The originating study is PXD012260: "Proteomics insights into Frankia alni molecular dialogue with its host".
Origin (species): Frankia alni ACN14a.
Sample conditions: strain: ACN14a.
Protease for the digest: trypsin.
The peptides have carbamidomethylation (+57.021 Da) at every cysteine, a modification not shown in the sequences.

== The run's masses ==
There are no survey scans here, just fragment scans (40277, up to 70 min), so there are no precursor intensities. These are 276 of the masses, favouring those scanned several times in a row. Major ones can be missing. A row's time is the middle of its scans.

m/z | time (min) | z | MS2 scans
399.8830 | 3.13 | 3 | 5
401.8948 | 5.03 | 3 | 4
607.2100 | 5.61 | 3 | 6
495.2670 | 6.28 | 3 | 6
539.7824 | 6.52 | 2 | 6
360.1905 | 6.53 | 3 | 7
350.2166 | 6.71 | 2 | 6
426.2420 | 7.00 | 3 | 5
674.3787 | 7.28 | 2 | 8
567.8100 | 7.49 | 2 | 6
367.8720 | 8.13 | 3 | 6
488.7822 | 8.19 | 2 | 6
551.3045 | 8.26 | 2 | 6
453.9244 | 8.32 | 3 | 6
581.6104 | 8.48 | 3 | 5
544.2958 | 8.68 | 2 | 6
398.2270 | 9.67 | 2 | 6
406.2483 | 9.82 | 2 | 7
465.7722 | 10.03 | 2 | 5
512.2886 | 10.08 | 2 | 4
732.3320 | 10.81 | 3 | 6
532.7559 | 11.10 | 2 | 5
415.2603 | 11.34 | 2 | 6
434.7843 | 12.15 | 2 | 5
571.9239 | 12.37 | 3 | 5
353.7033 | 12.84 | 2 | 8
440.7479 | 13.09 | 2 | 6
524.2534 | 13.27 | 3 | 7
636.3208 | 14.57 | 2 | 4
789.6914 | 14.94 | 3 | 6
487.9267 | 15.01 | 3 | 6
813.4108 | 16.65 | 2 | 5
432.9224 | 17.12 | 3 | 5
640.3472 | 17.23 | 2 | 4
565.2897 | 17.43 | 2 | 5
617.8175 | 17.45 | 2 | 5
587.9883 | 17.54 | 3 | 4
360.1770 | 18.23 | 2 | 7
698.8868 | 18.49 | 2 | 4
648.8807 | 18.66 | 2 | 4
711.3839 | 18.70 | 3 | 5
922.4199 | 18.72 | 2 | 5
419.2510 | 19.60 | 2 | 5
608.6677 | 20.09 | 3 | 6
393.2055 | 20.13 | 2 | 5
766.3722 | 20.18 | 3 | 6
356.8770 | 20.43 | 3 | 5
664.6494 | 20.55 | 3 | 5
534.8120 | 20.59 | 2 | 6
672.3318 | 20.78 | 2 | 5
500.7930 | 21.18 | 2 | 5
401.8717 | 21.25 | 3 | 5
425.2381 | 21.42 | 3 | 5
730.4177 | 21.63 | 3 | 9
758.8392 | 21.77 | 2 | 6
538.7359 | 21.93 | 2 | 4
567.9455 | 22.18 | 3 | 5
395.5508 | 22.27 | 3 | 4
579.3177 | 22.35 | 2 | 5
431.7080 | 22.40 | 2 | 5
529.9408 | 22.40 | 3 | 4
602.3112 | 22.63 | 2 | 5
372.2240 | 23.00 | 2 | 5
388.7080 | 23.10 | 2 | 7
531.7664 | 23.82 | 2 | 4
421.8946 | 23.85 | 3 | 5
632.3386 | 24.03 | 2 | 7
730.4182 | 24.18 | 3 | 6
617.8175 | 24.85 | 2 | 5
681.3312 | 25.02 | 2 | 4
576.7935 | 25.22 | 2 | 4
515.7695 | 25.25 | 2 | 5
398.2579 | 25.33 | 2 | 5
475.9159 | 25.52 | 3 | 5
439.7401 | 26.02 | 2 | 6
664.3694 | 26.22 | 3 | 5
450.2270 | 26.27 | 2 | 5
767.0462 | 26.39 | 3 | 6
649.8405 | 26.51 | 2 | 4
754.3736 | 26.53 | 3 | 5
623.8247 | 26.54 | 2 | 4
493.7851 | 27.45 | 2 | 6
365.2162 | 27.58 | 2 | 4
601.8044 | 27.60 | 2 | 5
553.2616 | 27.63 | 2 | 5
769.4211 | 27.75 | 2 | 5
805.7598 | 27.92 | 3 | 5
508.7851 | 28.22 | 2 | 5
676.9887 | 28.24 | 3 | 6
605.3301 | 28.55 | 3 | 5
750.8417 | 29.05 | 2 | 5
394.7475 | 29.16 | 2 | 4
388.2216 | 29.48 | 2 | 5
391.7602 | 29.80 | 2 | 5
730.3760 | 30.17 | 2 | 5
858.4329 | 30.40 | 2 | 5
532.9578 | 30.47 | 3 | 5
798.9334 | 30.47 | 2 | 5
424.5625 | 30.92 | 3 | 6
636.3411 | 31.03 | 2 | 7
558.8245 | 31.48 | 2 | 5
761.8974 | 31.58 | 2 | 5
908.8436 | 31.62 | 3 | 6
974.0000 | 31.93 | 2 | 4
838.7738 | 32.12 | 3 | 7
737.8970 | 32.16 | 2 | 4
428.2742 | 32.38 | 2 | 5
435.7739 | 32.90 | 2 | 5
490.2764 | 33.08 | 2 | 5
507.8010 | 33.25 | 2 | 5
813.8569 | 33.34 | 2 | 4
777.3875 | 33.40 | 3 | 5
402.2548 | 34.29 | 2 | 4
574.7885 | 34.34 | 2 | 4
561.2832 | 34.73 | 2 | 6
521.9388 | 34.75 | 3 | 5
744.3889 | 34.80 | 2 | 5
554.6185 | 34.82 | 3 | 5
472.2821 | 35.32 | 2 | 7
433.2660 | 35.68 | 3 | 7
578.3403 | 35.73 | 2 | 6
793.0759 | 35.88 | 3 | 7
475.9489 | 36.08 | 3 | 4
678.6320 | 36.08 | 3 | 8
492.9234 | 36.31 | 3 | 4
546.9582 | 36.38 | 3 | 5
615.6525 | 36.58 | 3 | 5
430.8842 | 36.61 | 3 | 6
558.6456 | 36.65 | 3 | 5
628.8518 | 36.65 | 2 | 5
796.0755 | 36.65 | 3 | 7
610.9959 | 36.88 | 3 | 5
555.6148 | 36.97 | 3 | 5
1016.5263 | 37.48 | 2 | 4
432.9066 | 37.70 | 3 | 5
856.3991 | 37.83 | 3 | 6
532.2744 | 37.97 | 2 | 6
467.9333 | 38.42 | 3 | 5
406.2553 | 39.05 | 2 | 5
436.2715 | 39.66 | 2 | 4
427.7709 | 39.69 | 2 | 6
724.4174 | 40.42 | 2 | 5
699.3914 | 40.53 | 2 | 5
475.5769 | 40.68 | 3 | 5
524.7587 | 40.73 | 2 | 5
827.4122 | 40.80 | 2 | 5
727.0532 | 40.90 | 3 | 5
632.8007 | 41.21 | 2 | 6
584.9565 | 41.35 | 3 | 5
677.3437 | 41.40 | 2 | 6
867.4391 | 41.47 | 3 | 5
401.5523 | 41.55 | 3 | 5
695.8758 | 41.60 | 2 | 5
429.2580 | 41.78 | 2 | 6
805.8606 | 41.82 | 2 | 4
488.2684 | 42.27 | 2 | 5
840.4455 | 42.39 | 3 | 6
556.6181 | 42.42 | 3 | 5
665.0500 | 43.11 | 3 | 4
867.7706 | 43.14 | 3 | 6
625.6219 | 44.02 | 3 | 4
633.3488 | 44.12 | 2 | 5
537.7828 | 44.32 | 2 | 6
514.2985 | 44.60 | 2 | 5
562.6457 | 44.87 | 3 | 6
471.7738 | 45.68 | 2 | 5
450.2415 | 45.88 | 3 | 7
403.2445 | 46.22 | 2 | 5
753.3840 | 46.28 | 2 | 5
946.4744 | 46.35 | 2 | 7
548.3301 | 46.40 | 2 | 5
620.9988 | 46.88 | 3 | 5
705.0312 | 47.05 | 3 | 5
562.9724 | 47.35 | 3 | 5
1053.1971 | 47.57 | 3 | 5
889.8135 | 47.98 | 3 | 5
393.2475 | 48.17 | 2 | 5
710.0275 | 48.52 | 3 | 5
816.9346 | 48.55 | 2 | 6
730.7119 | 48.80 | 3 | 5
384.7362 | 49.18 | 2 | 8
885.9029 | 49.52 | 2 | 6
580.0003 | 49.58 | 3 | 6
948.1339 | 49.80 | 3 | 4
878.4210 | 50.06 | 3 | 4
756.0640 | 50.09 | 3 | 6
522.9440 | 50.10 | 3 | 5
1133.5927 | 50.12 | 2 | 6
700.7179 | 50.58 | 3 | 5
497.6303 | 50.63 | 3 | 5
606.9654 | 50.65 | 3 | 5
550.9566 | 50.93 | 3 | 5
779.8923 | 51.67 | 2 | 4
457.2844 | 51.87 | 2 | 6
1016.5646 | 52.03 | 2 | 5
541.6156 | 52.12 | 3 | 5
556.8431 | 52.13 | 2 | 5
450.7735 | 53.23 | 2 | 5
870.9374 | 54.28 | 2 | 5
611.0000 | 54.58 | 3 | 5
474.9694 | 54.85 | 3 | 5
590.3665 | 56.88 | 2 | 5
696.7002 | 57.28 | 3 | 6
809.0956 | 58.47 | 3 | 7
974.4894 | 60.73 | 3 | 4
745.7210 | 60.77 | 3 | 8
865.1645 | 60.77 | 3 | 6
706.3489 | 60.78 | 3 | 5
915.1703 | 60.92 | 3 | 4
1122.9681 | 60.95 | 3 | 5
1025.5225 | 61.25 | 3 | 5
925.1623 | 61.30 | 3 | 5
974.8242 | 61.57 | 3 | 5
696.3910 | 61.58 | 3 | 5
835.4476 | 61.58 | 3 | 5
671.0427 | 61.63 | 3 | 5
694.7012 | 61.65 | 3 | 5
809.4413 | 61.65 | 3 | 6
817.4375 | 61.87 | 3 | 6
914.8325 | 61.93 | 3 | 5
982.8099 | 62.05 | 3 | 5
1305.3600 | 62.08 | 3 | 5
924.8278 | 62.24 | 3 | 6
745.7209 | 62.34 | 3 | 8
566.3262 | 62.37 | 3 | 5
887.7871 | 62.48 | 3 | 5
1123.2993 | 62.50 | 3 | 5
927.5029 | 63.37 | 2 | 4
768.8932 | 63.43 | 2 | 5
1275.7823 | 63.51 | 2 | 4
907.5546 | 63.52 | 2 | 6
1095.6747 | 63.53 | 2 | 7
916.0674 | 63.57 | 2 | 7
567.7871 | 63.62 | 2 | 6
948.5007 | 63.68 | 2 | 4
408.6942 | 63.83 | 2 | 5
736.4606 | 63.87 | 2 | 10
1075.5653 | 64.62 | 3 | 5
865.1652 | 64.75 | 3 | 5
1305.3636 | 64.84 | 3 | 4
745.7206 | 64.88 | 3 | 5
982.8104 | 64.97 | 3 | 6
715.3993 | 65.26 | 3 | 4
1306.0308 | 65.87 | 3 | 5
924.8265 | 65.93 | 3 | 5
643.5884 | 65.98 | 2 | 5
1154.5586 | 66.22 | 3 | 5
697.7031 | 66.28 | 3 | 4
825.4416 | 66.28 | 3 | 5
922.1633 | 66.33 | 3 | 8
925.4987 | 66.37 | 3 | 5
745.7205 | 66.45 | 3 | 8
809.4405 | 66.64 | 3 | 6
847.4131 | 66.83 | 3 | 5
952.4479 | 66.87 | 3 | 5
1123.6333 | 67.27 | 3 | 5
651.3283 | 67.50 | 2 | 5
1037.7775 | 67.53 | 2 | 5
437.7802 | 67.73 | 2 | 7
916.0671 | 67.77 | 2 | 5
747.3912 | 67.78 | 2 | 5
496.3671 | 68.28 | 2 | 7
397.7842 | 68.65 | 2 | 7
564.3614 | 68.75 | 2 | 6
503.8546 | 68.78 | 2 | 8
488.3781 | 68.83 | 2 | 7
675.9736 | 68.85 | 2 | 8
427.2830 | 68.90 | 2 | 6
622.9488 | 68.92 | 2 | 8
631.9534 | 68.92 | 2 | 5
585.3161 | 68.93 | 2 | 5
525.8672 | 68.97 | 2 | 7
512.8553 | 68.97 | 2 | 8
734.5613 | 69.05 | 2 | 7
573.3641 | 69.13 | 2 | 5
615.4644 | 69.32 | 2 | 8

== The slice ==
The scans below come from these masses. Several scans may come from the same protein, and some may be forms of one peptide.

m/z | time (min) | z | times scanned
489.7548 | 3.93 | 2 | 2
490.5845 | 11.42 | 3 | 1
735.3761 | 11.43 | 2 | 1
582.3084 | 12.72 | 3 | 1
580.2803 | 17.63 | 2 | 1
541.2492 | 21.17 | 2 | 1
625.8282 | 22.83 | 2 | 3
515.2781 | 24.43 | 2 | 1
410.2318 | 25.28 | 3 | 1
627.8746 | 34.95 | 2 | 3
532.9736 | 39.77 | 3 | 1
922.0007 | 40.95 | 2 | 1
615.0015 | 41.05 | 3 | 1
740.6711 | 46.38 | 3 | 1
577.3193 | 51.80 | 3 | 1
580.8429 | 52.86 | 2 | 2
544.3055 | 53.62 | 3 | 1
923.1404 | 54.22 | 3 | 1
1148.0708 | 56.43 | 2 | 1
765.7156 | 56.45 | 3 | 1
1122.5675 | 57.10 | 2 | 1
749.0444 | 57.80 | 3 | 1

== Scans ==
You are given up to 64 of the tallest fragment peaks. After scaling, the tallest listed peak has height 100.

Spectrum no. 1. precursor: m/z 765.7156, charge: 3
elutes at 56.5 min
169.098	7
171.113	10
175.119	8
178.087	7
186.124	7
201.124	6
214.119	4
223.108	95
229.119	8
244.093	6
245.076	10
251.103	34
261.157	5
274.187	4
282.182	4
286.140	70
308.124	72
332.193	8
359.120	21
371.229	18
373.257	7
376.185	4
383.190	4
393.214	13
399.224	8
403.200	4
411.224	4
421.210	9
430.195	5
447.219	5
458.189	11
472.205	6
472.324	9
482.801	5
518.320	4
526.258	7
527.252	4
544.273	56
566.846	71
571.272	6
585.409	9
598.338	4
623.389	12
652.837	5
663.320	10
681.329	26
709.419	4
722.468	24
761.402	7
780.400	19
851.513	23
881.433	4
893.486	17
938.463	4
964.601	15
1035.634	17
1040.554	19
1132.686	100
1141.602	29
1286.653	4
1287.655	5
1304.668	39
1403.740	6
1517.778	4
Putative peptide: SYGLLDENVYTFIVHPDANK (99%)
Source protein: Large ribosomal subunit protein uL23 (rplW, Q0RRR9)
Explained peaks: internal-GL = 171.113; internal-NV-CO = 186.124; internal-LD-CO = 201.124; internal-NV = 214.119; a2+ = 223.108; internal-LD = 229.119; internal-EN = 244.093; internal-DE = 245.076; b2+ = 251.103; y2+ = 261.157; b3+ = 308.124; y3+ = 332.193; internal-DEN = 359.120; a4+ = 393.214; internal-GLLD = 399.224; b4-H2O+ = 403.200; b4+ = 421.210; y4-NH3+ = 430.195; y4+ = 447.219; internal-DENV = 458.189; internal-LDEN = 472.205; y5-H2O+ = 526.258; y5-NH3+ = 527.252; y5+ = 544.273; y11++ = 652.837; y6-H2O+ = 663.320; y6+ = 681.329; y7+ = 780.400; y15++ = 881.433; y8+ = 893.486; y9+ = 1040.554; y10+ = 1141.602; y11-H2O+ = 1286.653; y11-H2O+ isotope = 1287.655; y11+ = 1304.668; y12+ = 1403.740; y13+ = 1517.778

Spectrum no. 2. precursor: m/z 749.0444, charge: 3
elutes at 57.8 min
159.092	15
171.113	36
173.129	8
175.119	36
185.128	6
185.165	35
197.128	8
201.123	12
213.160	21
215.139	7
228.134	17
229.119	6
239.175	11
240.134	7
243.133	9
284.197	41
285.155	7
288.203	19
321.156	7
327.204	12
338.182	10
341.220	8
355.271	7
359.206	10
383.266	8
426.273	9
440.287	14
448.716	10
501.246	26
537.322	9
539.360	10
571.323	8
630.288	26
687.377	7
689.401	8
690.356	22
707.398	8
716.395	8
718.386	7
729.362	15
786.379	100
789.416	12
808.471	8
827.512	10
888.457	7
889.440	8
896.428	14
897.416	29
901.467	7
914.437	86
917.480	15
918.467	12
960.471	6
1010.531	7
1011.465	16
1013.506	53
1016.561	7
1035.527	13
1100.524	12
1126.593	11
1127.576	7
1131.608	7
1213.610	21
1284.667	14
Putative peptide: AVADADVN(+0.98)LDMIVQVGSVAGSGR (50%) / AVADADVNLDMIVQVGSVAGSGR isolated at M+1 (10%)
Source protein: Aspartokinase (ask, Q0RT24), if the peptide is right
Explained peaks, taking the likeliest candidate: b2+ = 171.113; y1+ = 175.119; y8+ = 690.356; y9+ = 789.416; y10+ = 917.480; y11+ = 1016.561

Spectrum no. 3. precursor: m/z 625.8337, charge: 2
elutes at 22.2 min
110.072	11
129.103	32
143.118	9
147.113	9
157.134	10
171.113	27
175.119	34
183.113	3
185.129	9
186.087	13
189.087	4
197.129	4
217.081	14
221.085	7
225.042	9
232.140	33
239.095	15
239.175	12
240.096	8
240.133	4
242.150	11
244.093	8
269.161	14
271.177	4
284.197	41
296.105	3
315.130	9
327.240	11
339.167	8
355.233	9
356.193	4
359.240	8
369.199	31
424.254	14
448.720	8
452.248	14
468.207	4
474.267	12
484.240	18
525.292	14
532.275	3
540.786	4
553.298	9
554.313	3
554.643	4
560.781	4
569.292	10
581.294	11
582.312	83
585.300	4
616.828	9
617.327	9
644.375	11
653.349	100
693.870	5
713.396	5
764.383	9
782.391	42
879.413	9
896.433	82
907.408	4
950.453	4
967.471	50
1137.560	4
Putative peptide: LGLANEAGGVHGR (99%)
Source protein: Leucine-binding protein domain-containing protein (FRAAL3467, Q0RK48)
Explained peaks: H immonium = 110.072; a2+ = 143.118; internal-LA-CO = 157.134; b2+ = 171.113; y1+ = 175.119; internal-LA = 185.129; internal-AN = 186.087; y2+ = 232.140; internal-GLA = 242.150; internal-NE = 244.093; b3+ = 284.197; internal-ANE = 315.130; a4+ = 327.240; b4+ = 355.233; internal-GLAN = 356.193; y3+ = 369.199; y9++ = 448.720; b5-NH3+ = 452.248; y10++ = 484.240; y5+ = 525.292; y11++ = 540.786; y12-NH3++ = 560.781; y12++ = 569.292; b6-NH3+ = 581.294; y6+ = 582.312; prec-H2O++ = 616.828; prec-NH3++ = 617.327; y7+ = 653.349; y8-H2O+ = 764.383; y8+ = 782.391; y9-NH3+ = 879.413; y9+ = 896.433; y10-NH3+ = 950.453; y10+ = 967.471

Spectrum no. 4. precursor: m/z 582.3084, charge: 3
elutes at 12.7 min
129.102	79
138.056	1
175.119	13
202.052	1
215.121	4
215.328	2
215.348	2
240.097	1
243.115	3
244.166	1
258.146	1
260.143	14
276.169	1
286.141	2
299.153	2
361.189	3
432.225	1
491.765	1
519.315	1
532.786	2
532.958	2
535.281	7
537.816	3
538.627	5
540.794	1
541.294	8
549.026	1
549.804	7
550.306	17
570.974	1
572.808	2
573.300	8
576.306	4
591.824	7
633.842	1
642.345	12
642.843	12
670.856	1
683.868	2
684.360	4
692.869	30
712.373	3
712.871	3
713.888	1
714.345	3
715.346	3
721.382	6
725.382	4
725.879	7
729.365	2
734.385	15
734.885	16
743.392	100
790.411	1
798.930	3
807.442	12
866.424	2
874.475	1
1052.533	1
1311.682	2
Putative peptide: MKTTTLSVHTGRQER (99%)
Source protein: Secondary thiamine-phosphate synthase enzyme (FRAAL5049, Q0RFQ2)
Explained peaks: y1+ = 175.119; b2-NH3+ = 243.115; b2+ = 260.143; b3+ = 361.189; y3+ = 432.225; y8++ = 491.765; y9++ = 535.281; y14+++ = 538.627; prec-H2O+++ = 576.306; y10++ = 591.824; y11++ = 642.345; y11++ isotope = 642.843; y12-H2O++ = 683.868; y12-NH3++ = 684.360; y12++ = 692.869; b13-H2O++ = 712.373; b13-NH3++ = 712.871; b13++ = 721.382; y6-NH3+ = 729.365; y13-H2O++ = 734.385; y13-NH3++ = 734.885; y13++ = 743.392; y14-NH3++ = 798.930; y14++ = 807.442; y7-NH3+ = 866.424; y9-NH3+ = 1052.533

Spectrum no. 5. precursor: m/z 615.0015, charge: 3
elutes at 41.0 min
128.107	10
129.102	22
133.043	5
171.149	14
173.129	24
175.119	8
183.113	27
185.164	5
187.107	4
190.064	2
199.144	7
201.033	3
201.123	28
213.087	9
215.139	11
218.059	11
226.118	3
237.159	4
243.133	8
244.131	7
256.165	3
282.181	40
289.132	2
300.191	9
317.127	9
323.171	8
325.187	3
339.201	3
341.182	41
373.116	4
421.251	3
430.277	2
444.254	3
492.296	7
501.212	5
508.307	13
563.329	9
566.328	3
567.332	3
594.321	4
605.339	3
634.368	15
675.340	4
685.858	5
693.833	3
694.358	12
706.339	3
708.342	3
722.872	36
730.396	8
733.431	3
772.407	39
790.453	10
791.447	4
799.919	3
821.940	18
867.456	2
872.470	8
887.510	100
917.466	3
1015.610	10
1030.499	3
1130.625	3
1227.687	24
Putative peptide: VTVVGCPDKPGVAAAVFR (99%)
Source protein: Aspartokinase (ask, Q0RT24)
Explained peaks: C(cam) immonium = 133.043; internal-VV-CO = 171.149; a2+ = 173.129; y1+ = 175.119; b2-H2O+ = 183.113; internal-GC-CO = 190.064; internal-VV = 199.144; b2+ = 201.123; internal-PD = 213.087; internal-GC = 218.059; internal-DK = 244.131; internal-VVG = 256.165; b3-H2O+ = 282.181; b3+ = 300.191; internal-VGC = 317.127; internal-PGVA = 325.187; internal-PDK = 341.182; internal-CPD = 373.116; y3+ = 421.251; y9++ = 444.254; y4+ = 492.296; internal-CPDK = 501.212; y10++ = 508.307; y5+ = 563.329; internal-PDKPGV = 594.321; y12-H2O++ = 605.339; y6+ = 634.368; y13-NH3++ = 685.858; y13++ = 694.358; y14++ = 722.872; y7+ = 733.431; y15++ = 772.407; y8+ = 790.453; y16++ = 821.940; y17++ = 872.470; y9+ = 887.510; y10+ = 1015.610; y11+ = 1130.625; y12+ = 1227.687

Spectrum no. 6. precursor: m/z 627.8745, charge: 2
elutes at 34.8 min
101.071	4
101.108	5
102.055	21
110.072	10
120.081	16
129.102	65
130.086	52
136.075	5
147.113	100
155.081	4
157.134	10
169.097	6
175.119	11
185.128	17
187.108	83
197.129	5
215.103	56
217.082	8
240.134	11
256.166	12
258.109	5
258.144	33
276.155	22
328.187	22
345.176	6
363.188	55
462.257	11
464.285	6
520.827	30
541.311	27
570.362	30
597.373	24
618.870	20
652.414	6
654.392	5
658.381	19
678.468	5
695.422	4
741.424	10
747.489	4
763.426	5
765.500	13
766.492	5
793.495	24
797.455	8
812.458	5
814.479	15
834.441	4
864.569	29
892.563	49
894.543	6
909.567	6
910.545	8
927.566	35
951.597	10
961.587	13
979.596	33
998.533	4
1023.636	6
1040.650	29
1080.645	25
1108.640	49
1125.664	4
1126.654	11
Putative peptide: DVILRPVVSEK (99%)
Source protein: Large ribosomal subunit protein uL23 (rplW, Q0RRR9)
Explained peaks: K immonium = 101.108; E immonium = 102.055; y1-H2O+ = 129.102; y1-NH3+ = 130.086; y1+ = 147.113; a2+ = 187.108; internal-PV = 197.129; b2+ = 215.103; internal-SE = 217.082; y2-H2O+ = 258.144; y2+ = 276.155; b3+ = 328.187; y3-H2O+ = 345.176; y3+ = 363.188; y4+ = 462.257; y8++ = 464.285; y9++ = 520.827; y10++ = 570.362; b5+ = 597.373; prec-H2O++ = 618.870; y6+ = 658.381; a7+ = 765.500; b7+ = 793.495; y7-NH3+ = 797.455; y7+ = 814.479; a8+ = 864.569; b8+ = 892.563; y8-NH3+ = 910.545; y8+ = 927.566; a9+ = 951.597; b9-H2O+ = 961.587; b9+ = 979.596; y9+ = 1040.650; a10+ = 1080.645; b10+ = 1108.640
Likely also present: ALAADASLPPATR (2+), giving y1+ = 175.119; b2+ = 185.128; b3+ = 256.166; y5+ = 541.311; y6+ = 654.392; y7+ = 741.424; y10+ = 998.533

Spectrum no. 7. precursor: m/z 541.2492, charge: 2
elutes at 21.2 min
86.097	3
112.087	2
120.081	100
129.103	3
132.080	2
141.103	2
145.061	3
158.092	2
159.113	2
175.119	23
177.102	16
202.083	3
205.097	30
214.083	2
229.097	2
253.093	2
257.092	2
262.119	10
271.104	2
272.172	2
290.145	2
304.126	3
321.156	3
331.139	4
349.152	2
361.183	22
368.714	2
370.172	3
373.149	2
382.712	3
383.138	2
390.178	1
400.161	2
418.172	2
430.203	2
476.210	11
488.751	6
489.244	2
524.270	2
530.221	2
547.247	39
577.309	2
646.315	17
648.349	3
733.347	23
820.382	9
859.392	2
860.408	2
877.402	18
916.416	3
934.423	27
Putative peptide: FGGSSVADADR (99%)
Source protein: Aspartokinase (ask, Q0RT24)
Explained peaks: R-NH3 immonium = 112.087; F immonium = 120.081; internal-GS = 145.061; y1-NH3+ = 158.092; y1+ = 175.119; a2+ = 177.102; internal-GGS = 202.083; b2+ = 205.097; b3+ = 262.119; y2+ = 290.145; a4+ = 321.156; b4-H2O+ = 331.139; b4+ = 349.152; y3+ = 361.183; b5-H2O+ = 418.172; y9-H2O++ = 430.203; y4+ = 476.210; y5-NH3+ = 530.221; y5+ = 547.247; y6+ = 646.315; y7+ = 733.347; y8+ = 820.382; y9-H2O+ = 859.392; y9+ = 877.402; y10-H2O+ = 916.416; y10+ = 934.423

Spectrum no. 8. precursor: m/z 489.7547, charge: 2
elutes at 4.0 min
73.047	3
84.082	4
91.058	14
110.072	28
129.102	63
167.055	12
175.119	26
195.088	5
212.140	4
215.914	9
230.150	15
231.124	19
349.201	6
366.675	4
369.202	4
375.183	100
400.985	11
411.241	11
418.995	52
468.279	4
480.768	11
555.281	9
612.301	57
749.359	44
Putative peptide: TKHGWGHR (99%)
Source protein: Large ribosomal subunit protein uL23 (rplW, Q0RRR9)
Explained peaks: K-NH3 immonium = 84.082; H immonium = 110.072; y1+ = 175.119; internal-HG = 195.088; b2-H2O+ = 212.140; b2+ = 230.150; b3-H2O+ = 349.201; y3+ = 369.202; y6++ = 375.183; y4+ = 555.281; y5+ = 612.301; y6+ = 749.359

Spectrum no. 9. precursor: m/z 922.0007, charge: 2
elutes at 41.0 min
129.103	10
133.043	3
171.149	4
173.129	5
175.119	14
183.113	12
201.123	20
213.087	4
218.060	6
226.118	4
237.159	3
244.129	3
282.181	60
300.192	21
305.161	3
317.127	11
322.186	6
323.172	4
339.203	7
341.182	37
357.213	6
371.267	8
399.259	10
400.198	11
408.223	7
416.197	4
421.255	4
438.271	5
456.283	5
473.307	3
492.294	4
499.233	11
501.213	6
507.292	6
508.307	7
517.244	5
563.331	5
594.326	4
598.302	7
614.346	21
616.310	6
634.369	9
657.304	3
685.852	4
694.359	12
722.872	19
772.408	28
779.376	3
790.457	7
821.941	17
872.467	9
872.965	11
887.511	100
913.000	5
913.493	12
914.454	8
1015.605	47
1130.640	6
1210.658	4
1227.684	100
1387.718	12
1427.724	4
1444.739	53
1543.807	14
The same neutral mass as scan 5, at another charge and at about the same time. Shared peaks include that scan's y10++, y11+, y12+, y13++, y14++, y15++, y16++ and y17++.
Putative peptide: VTVVGCPDKPGVAAAVFR (99%)
Source protein: Aspartokinase (ask, Q0RT24)
Explained peaks: C(cam) immonium = 133.043; a2+ = 173.129; y1+ = 175.119; b2-H2O+ = 183.113; b2+ = 201.123; internal-PD = 213.087; internal-GC = 218.060; internal-DK = 244.129; b3-H2O+ = 282.181; b3+ = 300.192; y2-NH3+ = 305.161; internal-VGC = 317.127; y2+ = 322.186; internal-PDK = 341.182; internal-TVVG = 357.213; a4+ = 371.267; b4+ = 399.259; internal-VVGC = 416.197; y3+ = 421.255; b5-H2O+ = 438.271; b5+ = 456.283; y4+ = 492.294; internal-CPDK = 501.213; y10++ = 508.307; y5+ = 563.331; internal-PDKPGV = 594.326; b6-H2O+ = 598.302; y12++ = 614.346; b6+ = 616.310; y6+ = 634.369; y13-NH3++ = 685.852; y13++ = 694.359; y14++ = 722.872; y15++ = 772.408; y8+ = 790.457; y16++ = 821.941; y17++ = 872.467; y17++ isotope = 872.965; y9+ = 887.511; prec-H2O++ = 913.000; prec-NH3++ = 913.493; y10+ = 1015.605; y11+ = 1130.640; y12-NH3+ = 1210.658; y12+ = 1227.684; y13+ = 1387.718; y14-NH3+ = 1427.724; y14+ = 1444.739; y15+ = 1543.807

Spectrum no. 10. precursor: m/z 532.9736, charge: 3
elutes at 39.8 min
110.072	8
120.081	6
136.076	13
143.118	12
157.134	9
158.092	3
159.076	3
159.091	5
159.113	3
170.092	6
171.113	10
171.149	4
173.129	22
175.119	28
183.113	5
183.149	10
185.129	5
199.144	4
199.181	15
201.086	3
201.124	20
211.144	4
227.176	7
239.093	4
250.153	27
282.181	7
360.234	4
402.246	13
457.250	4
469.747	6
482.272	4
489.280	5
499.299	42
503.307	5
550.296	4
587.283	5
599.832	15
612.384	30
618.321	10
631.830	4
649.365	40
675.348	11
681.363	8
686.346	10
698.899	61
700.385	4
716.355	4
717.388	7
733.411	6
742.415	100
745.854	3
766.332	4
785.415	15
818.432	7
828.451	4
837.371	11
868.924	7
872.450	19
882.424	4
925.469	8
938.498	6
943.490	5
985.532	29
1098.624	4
Putative peptide: ISVVVRDTDLPGAVR (99%)
Source protein: Aspartokinase (ask, Q0RT24)
Explained peaks: internal-AV-CO = 143.118; y1-NH3+ = 158.092; internal-AV = 171.113; internal-VV-CO = 171.149; a2+ = 173.129; y1+ = 175.119; b2-H2O+ = 183.113; internal-LP-CO = 183.149; internal-VV = 199.144; b2+ = 201.124; internal-LP = 211.144; y5++ = 250.153; b3-H2O+ = 282.181; y4+ = 402.246; y5-NH3+ = 482.272; y5+ = 499.299; y10++ = 550.296; y11++ = 599.832; y6+ = 612.384; y12++ = 649.365; y13++ = 698.899; y14-H2O++ = 733.411; y14++ = 742.415; y8+ = 828.451; y9-H2O+ = 925.469; y9+ = 943.490; b9+ = 985.532; b10+ = 1098.624

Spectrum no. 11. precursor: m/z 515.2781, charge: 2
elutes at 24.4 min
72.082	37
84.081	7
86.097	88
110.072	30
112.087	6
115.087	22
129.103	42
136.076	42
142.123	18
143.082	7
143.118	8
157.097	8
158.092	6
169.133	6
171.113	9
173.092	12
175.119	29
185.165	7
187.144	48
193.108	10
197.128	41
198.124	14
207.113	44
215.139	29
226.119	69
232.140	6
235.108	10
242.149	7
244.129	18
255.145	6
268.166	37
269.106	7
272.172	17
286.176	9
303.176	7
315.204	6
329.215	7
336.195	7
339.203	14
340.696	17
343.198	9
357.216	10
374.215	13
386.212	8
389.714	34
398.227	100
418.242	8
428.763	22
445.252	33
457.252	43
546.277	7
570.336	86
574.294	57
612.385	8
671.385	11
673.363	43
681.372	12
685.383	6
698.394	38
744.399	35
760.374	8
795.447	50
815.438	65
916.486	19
Putative peptide: YAPQIANPR (99%)
Source protein: Leucine-binding protein domain-containing protein (FRAAL3467, Q0RK48)
Explained peaks: L/I immonium = 86.097; R-NH3 immonium = 112.087; Y immonium = 136.076; y1-NH3+ = 158.092; y1+ = 175.119; a2+ = 207.113; b2+ = 235.108; y2-NH3+ = 255.145; y2+ = 272.172; internal-PQI = 339.203; y3+ = 386.212; y7-NH3++ = 389.714; y7++ = 398.227; y4+ = 457.252; y5+ = 570.336; y6-NH3+ = 681.372; y6+ = 698.394; y7+ = 795.447

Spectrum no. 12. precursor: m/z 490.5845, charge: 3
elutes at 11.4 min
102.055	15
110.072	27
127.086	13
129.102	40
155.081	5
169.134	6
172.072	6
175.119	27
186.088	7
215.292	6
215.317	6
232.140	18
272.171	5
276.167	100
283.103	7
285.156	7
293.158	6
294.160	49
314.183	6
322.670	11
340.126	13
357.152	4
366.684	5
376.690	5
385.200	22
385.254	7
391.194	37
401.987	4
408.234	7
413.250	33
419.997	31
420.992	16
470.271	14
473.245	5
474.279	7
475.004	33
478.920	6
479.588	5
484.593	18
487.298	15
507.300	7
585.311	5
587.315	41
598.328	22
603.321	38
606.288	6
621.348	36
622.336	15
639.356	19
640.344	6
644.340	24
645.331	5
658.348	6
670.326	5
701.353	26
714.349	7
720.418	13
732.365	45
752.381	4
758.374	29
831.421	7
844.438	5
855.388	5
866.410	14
Putative peptide: KGGAVGQNGGGPVDTR (99%)
Source protein: HTH hxlR-type domain-containing protein (FRAAL0387, Q0RTN6)
Explained peaks: internal-GP-CO = 127.086; internal-GP = 155.081; internal-NG = 172.072; y1+ = 175.119; internal-GQ = 186.088; y2+ = 276.167; y5-H2O++ = 285.156; y5++ = 294.160; b4+ = 314.183; y6++ = 322.670; internal-GQNG = 357.152; b9-NH3++ = 376.690; b9++ = 385.200; a5+ = 385.254; y3+ = 391.194; b5+ = 413.250; b6+ = 470.271; y5+ = 587.315; b7+ = 598.328; y6+ = 644.340; y7+ = 701.353; y8+ = 758.374; y9-NH3+ = 855.388; b11-NH3+ = 866.410

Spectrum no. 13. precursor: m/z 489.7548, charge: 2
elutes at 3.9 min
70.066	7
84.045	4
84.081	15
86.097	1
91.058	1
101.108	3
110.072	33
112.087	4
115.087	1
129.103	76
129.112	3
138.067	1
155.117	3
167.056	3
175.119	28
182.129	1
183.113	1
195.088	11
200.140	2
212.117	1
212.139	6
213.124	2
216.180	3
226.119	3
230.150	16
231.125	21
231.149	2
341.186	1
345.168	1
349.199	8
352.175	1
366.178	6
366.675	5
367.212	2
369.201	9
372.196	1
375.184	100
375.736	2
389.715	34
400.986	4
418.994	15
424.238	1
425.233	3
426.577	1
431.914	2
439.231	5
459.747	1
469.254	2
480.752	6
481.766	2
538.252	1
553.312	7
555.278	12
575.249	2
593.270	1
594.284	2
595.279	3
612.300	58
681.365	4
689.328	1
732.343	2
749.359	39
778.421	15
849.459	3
Same precursor as scan 8 and at about the same time. Shared peaks include scan 8's b2+, y1+, y3+, y4+, y5+, y6+ and y6++.
Putative peptide: TKHGWGHR (99%)
Source protein: Large ribosomal subunit protein uL23 (rplW, Q0RRR9)
Explained peaks: K-NH3 immonium = 84.081; K immonium = 101.108; H immonium = 110.072; R-NH3 immonium = 112.087; R immonium = 129.112; y1+ = 175.119; internal-HG = 195.088; b2-H2O+ = 212.139; b2-NH3+ = 213.124; b2+ = 230.150; b3-H2O+ = 349.199; y3-NH3+ = 352.175; y6-NH3++ = 366.675; b3+ = 367.212; y3+ = 369.201; y6++ = 375.184; y7++ = 439.231; prec-H2O++ = 480.752; y4-NH3+ = 538.252; y4+ = 555.278; y5-NH3+ = 595.279; y5+ = 612.300; y6+ = 749.359

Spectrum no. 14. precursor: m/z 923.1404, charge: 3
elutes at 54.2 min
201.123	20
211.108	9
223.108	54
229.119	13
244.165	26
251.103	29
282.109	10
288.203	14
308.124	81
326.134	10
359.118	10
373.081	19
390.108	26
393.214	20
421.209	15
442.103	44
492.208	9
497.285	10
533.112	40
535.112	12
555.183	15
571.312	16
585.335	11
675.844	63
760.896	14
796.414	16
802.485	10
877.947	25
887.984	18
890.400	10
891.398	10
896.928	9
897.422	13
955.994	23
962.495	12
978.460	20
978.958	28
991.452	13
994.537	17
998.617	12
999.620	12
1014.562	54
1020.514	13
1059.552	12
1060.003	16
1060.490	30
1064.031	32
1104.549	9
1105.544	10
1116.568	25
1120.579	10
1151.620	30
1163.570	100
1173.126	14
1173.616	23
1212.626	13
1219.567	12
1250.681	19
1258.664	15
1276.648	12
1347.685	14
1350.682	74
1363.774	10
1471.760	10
Putative peptide: SYGLLDEN(+0.98)VYTFIVHPDANKTQIK isolated at M+1 (65%) / SYGLLDENVYTFIVHPDANKTQIK isolated at M+2 (25%)
Source protein: Large ribosomal subunit protein uL23 (rplW, Q0RRR9)
Explained peaks, taking the likeliest candidate: a2+ = 223.108; b2+ = 251.103; b3+ = 308.124; a4+ = 393.214; b4+ = 421.209; internal-FIVH = 497.285; y7+ = 802.485; y15++ = 887.984; y9+ = 1014.562; y18++ = 1059.552; y10+ = 1151.620; y20++ = 1173.616; y11+ = 1250.681; y22++ = 1258.664; y12+ = 1363.774

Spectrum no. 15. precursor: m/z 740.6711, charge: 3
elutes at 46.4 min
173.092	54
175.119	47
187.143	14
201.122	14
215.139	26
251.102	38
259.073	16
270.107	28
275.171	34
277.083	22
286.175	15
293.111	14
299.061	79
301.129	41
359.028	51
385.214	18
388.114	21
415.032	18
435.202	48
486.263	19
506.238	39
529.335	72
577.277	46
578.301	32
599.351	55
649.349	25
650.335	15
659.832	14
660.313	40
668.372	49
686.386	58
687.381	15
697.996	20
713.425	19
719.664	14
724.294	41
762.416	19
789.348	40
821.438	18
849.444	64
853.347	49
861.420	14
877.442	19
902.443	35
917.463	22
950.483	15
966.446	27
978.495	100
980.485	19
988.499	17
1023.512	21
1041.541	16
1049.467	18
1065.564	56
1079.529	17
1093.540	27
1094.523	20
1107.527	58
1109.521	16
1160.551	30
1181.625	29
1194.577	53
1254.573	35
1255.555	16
Putative peptide: RIDTISYEEM(+15.99)LEM(+15.99)AACGAK (99%)
Source protein: Aspartokinase (ask, Q0RT24)
Explained peaks: y2-NH3+ = 201.122; y3+ = 275.171; b3+ = 385.214; y4+ = 435.202; b4+ = 486.263; y5+ = 506.238; y6+ = 577.277; b5+ = 599.351; y7-CH4SO+ = 660.313; b6-H2O+ = 668.372; b6+ = 686.386; b7+ = 849.444; y8+ = 853.347; y9-CH4SO+ = 902.443; y9+ = 966.446; b8+ = 978.495; a9+ = 1079.529; b9+ = 1107.527; b10+ = 1254.573

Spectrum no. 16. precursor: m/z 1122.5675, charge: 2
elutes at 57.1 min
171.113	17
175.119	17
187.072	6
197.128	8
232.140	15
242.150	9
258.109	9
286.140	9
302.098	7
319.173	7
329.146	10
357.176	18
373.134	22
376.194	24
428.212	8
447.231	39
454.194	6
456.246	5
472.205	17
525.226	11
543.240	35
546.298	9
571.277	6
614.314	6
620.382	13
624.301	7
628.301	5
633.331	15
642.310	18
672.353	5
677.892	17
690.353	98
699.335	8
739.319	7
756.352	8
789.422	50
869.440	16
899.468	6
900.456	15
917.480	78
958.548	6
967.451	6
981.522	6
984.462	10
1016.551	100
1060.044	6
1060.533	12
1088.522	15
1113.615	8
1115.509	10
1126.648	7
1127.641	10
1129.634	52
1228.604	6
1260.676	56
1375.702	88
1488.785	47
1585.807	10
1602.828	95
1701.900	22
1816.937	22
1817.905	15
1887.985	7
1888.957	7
Putative peptide: AVADADVNLDMIVQVGSVAGSGR (99%)
Source protein: Aspartokinase (ask, Q0RT24)
Explained peaks: b2+ = 171.113; y1+ = 175.119; internal-AD = 187.072; y2+ = 232.140; b3+ = 242.150; internal-ADA = 258.109; internal-VAD = 286.140; internal-DAD = 302.098; y3+ = 319.173; internal-DVN = 329.146; b4+ = 357.176; internal-ADAD = 373.134; y4+ = 376.194; b5+ = 428.212; y5+ = 447.231; b6-H2O+ = 525.226; b6+ = 543.240; y6+ = 546.298; a7+ = 614.314; b7-H2O+ = 624.301; y7+ = 633.331; b7+ = 642.310; y8+ = 690.353; b8-NH3+ = 739.319; b8+ = 756.352; y9+ = 789.422; b9+ = 869.440; y10-H2O+ = 899.468; y10-NH3+ = 900.456; y10+ = 917.480; b10+ = 984.462; y11+ = 1016.551; b11+ = 1115.509; y12+ = 1129.634; y13+ = 1260.676; y14+ = 1375.702; y15+ = 1488.785; y16-NH3+ = 1585.807; y16+ = 1602.828; y17+ = 1701.900; y18+ = 1816.937

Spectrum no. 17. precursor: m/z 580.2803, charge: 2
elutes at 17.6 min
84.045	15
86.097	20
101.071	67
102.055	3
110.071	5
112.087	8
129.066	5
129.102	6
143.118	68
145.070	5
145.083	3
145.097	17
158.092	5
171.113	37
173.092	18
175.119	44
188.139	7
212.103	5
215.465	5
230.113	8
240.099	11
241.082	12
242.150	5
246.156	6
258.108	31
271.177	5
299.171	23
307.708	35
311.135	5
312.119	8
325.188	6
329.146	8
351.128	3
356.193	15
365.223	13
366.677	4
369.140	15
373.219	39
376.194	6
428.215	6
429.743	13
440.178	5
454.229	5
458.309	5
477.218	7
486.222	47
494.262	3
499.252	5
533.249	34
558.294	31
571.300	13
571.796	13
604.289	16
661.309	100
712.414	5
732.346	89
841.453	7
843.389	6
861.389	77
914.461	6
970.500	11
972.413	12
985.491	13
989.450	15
Putative peptide: GLQEAGACPTR (99%)
Source protein: Leucine-binding protein domain-containing protein (FRAAL3467, Q0RK48)
Explained peaks: E-H2O immonium = 84.045; L/I immonium = 86.097; Q immonium = 101.071; E immonium = 102.055; R-NH3 immonium = 112.087; internal-AG = 129.066; a2+ = 143.118; y1-NH3+ = 158.092; b2+ = 171.113; y1+ = 175.119; internal-QE-CO = 230.113; internal-QE-H2O = 240.099; internal-LQ = 242.150; internal-QE = 258.108; a3+ = 271.177; b3+ = 299.171; internal-QEA-H2O = 311.135; internal-QEA = 329.146; y3-NH3+ = 356.193; y7++ = 366.677; y3+ = 373.219; b4+ = 428.215; y9-H2O++ = 486.222; b5+ = 499.252; y4+ = 533.249; y5+ = 604.289; y6+ = 661.309; y7+ = 732.346; y8+ = 861.389; y9-NH3+ = 972.413; y9+ = 989.450

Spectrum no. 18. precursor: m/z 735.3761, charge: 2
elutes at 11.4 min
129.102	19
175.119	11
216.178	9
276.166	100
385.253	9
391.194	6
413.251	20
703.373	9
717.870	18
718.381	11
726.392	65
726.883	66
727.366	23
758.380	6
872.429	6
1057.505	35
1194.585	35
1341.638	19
Same neutral mass as scan 12, at another charge and at about the same time. The peaks in common include scan 12's b5+, y1+, y2+, y3+ and y8+.
Putative peptide: KGGAVGQNGGGPVDTR (90%)
Source protein: HTH hxlR-type domain-containing protein (FRAAL0387, Q0RTN6)
Explained peaks: y1+ = 175.119; y2+ = 276.166; a5+ = 385.253; y3+ = 391.194; b5+ = 413.251; y8+ = 758.380; y9+ = 872.429; y11+ = 1057.505; b14+ = 1194.585; y15+ = 1341.638

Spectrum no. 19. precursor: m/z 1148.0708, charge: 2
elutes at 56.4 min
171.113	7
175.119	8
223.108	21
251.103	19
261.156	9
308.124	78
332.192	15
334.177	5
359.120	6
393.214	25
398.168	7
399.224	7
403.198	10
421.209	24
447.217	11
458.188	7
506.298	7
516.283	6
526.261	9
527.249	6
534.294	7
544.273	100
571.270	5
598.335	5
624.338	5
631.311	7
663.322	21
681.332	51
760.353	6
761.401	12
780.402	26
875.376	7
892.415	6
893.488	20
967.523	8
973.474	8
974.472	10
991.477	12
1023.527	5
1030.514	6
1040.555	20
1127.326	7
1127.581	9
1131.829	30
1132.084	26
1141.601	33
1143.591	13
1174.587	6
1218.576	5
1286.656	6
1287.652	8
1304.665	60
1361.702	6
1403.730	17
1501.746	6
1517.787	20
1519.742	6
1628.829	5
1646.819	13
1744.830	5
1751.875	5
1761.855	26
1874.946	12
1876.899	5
Same neutral mass as scan 1, in a different charge state and at about the same time. Recurring here: scan 1's y6+, y7+, y8+, y9+, y10+, y11+, y12+ and y13+.
Putative peptide: SYGLLDENVYTFIVHPDANK (99%)
Source protein: Large ribosomal subunit protein uL23 (rplW, Q0RRR9)
Explained peaks: internal-GL = 171.113; a2+ = 223.108; b2+ = 251.103; y2+ = 261.156; b3+ = 308.124; y3+ = 332.192; internal-YGL = 334.177; internal-DEN = 359.120; a4+ = 393.214; internal-PDAN = 398.168; internal-GLLD = 399.224; b4-H2O+ = 403.198; b4+ = 421.209; y4+ = 447.217; internal-DENV = 458.188; a5+ = 506.298; b5-H2O+ = 516.283; y5-H2O+ = 526.261; y5-NH3+ = 527.249; b5+ = 534.294; y5+ = 544.273; b6-H2O+ = 631.311; y6-H2O+ = 663.322; y6+ = 681.332; b7-H2O+ = 760.353; y7+ = 780.402; b8-NH3+ = 875.376; b8+ = 892.415; y8+ = 893.488; b9-H2O+ = 973.474; b9+ = 991.477; y9-NH3+ = 1023.527; y9+ = 1040.555; y10+ = 1141.601; y11-H2O+ = 1286.656; y11-NH3+ = 1287.652; y11+ = 1304.665; y12+ = 1403.730; y13+ = 1517.787; y14-H2O+ = 1628.829; y14+ = 1646.819; y15-NH3+ = 1744.830; b15+ = 1751.875; y15+ = 1761.855; y16+ = 1874.946

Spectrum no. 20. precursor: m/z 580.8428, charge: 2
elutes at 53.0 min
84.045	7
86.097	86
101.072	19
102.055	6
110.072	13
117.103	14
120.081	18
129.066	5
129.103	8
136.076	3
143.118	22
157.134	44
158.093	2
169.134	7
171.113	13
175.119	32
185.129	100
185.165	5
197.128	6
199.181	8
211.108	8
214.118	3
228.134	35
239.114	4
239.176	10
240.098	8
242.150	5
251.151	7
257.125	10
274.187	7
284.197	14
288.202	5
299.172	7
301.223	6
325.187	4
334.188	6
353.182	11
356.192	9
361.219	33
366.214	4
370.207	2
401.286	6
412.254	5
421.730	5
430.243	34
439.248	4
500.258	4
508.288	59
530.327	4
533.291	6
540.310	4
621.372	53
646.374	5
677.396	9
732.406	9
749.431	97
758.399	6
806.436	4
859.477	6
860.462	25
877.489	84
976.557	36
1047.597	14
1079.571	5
Putative peptide: LAVQQIFSVR (99%)
Source protein: Large ribosomal subunit protein uL23 (rplW, Q0RRR9)
Explained peaks: Q-NH3 immonium = 84.045; L/I immonium = 86.097; Q immonium = 101.072; F immonium = 120.081; internal-AV-CO = 143.118; a2+ = 157.134; y1-NH3+ = 158.093; internal-AV = 171.113; y1+ = 175.119; b2+ = 185.129; internal-VQ = 228.134; internal-QI = 242.150; internal-QQ = 257.125; y2+ = 274.187; b3+ = 284.197; internal-AVQ = 299.172; internal-VQQ = 356.192; y3+ = 361.219; y6-H2O++ = 366.214; internal-QQI = 370.207; b4+ = 412.254; y7-H2O++ = 430.243; y7++ = 439.248; y4+ = 508.288; b5+ = 540.310; y5+ = 621.372; y6-NH3+ = 732.406; y6+ = 749.431; y7-H2O+ = 859.477; y7-NH3+ = 860.462; y7+ = 877.489; y8+ = 976.557; y9+ = 1047.597

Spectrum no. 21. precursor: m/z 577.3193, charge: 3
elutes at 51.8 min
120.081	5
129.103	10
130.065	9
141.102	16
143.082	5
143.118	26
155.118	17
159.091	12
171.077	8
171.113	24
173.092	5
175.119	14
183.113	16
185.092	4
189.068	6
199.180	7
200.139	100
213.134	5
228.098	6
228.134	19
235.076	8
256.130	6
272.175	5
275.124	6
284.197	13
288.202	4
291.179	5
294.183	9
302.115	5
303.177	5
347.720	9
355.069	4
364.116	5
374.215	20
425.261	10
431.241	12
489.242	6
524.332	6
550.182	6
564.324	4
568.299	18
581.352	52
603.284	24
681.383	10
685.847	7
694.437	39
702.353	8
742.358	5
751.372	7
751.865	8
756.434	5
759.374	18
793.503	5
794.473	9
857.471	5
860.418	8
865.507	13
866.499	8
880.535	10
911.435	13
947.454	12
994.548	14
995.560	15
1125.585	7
Putative peptide: AVLLTTALSTGVNDAGAR (99%)
Source protein: Leucine-binding protein domain-containing protein (FRAAL3467, Q0RK48)
Explained peaks: a2+ = 143.118; b2+ = 171.113; y1+ = 175.119; b3+ = 284.197; y3+ = 303.177; y4+ = 374.215; y5+ = 489.242; y6+ = 603.284; y7+ = 702.353; y8+ = 759.374; y9+ = 860.418; y10+ = 947.454
Likely also present: M(+15.99)SEADWDSVIGVHLR (3+), giving b2+ = 235.076; y2+ = 288.202; b3+ = 364.116; y3+ = 425.261; y4+ = 524.332; b5+ = 550.182; y5+ = 581.352; y6+ = 694.437; y7+ = 793.503; y8+ = 880.535; y9+ = 995.560

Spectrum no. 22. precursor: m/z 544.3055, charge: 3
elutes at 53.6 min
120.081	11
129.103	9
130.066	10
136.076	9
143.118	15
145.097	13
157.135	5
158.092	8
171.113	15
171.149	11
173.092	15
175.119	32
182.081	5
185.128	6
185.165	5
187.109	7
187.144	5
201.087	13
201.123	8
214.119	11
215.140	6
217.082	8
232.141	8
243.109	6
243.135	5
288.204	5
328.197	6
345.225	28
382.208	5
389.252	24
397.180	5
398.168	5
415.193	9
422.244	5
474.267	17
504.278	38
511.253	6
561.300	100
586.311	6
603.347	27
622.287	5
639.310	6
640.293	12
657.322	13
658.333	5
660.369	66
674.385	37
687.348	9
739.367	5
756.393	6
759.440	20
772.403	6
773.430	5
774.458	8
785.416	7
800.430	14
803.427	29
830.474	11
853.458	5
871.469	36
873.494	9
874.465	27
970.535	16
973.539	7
Putative peptide: VGDKWTLAVVSELGR isolated at M+1 (99%)
Source protein: HTH hxlR-type domain-containing protein (FRAAL0387, Q0RTN6)
Explained peaks: a2+ = 129.103; internal-AV-CO = 143.118; internal-LA-CO = 157.135; y1-NH3+ = 158.092; internal-AV = 171.113; y1+ = 175.119; internal-LA = 185.128; internal-VS = 187.109; internal-TL-CO = 187.144; internal-TL = 215.140; internal-SE = 217.082; y2+ = 232.141; internal-EL = 243.135; y3-NH3+ = 328.197; y3+ = 345.225; b4-H2O+ = 382.208; y4+ = 474.267; y5+ = 561.300; y6+ = 660.369; b6+ = 687.348; y7+ = 759.440; b7+ = 800.430; y8+ = 830.474; b8-H2O+ = 853.458; b8+ = 871.469; b9+ = 970.535

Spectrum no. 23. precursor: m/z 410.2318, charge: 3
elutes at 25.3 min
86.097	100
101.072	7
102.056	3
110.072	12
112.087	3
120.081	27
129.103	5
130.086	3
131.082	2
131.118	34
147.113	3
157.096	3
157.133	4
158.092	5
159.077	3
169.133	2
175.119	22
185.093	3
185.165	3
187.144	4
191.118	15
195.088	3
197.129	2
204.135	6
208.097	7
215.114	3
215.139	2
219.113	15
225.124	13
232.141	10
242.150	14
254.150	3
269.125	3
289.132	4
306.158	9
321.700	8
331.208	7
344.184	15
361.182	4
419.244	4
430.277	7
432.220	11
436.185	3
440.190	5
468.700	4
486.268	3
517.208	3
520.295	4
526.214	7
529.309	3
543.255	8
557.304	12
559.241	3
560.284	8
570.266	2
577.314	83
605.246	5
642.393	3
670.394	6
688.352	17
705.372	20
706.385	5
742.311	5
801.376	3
Putative peptide: unidentified

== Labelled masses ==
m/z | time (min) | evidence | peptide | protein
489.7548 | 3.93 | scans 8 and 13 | TKHGWGHR | rplW
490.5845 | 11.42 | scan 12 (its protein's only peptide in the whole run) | KGGAVGQNGGGPVDTR | HTH hxlR-type domain-containing protein (Q0RTN6) (rests on one peptide)
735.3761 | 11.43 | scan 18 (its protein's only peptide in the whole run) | KGGAVGQNGGGPVDTR | HTH hxlR-type domain-containing protein (Q0RTN6) (rests on one peptide)
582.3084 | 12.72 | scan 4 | MKTTTLSVHTGRQER | Secondary thiamine-phosphate synthase enzyme (Q0RFQ2)
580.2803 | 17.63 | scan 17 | GLQEAGACPTR | Leucine-binding protein domain-containing protein (Q0RK48)
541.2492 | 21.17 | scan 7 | FGGSSVADADR | ask
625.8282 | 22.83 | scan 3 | LGLANEAGGVHGR | Leucine-binding protein domain-containing protein (Q0RK48)
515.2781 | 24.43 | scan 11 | YAPQIANPR | Leucine-binding protein domain-containing protein (Q0RK48)
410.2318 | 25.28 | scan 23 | not assigned | -
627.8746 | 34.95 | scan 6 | DVILRPVVSEK | rplW
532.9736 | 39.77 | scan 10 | ISVVVRDTDLPGAVR | ask
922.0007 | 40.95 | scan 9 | VTVVGCPDKPGVAAAVFR | ask
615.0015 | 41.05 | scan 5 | VTVVGCPDKPGVAAAVFR | ask
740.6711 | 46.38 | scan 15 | RIDTISYEEM(+15.99)LEM(+15.99)AACGAK | ask
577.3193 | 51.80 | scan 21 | AVLLTTALSTGVNDAGAR | Leucine-binding protein domain-containing protein (Q0RK48)
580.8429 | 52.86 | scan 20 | LAVQQIFSVR | rplW
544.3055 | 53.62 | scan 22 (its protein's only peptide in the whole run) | VGDKWTLAVVSELGR isolated at M+1 | HTH hxlR-type domain-containing protein (Q0RTN6) (rests on one peptide)
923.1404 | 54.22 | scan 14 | SYGLLDEN(+0.98)VYTFIVHPDANKTQIK isolated at M+1 (uncertain) | rplW
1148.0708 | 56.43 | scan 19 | SYGLLDENVYTFIVHPDANK | rplW
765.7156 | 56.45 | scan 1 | SYGLLDENVYTFIVHPDANK | rplW
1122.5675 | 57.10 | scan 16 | AVADADVNLDMIVQVGSVAGSGR | ask
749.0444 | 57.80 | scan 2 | AVADADVN(+0.98)LDMIVQVGSVAGSGR (uncertain) | ask, if the peptide is right

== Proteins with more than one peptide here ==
- Scans 1, 6, 8, 13, 14, 19 and 20: 5 peptides of Large ribosomal subunit protein uL23 (rplW, Q0RRR9). These scans cover residues 7-51 and 67-74 of its 98 residues.
- Scans 3, 11, 17 and 21: 4 peptides of Leucine-binding protein domain-containing protein (FRAAL3467, Q0RK48). These scans cover residues 72-84, 178-195, 308-316 and 333-343 of its 408 residues.
- Scans 5, 7, 9, 10, 15 and 16: 5 peptides of Aspartokinase (ask, Q0RT24). These scans cover residues 8-18, 192-210, 267-307 and 385-399 of its 422 residues. Scan 2 may belong here too.
- Scans 12, 18 and 22: 2 peptides of HTH hxlR-type domain-containing protein (FRAAL0387, Q0RTN6). These scans cover residues 5-20 and 42-56 of its 148 residues.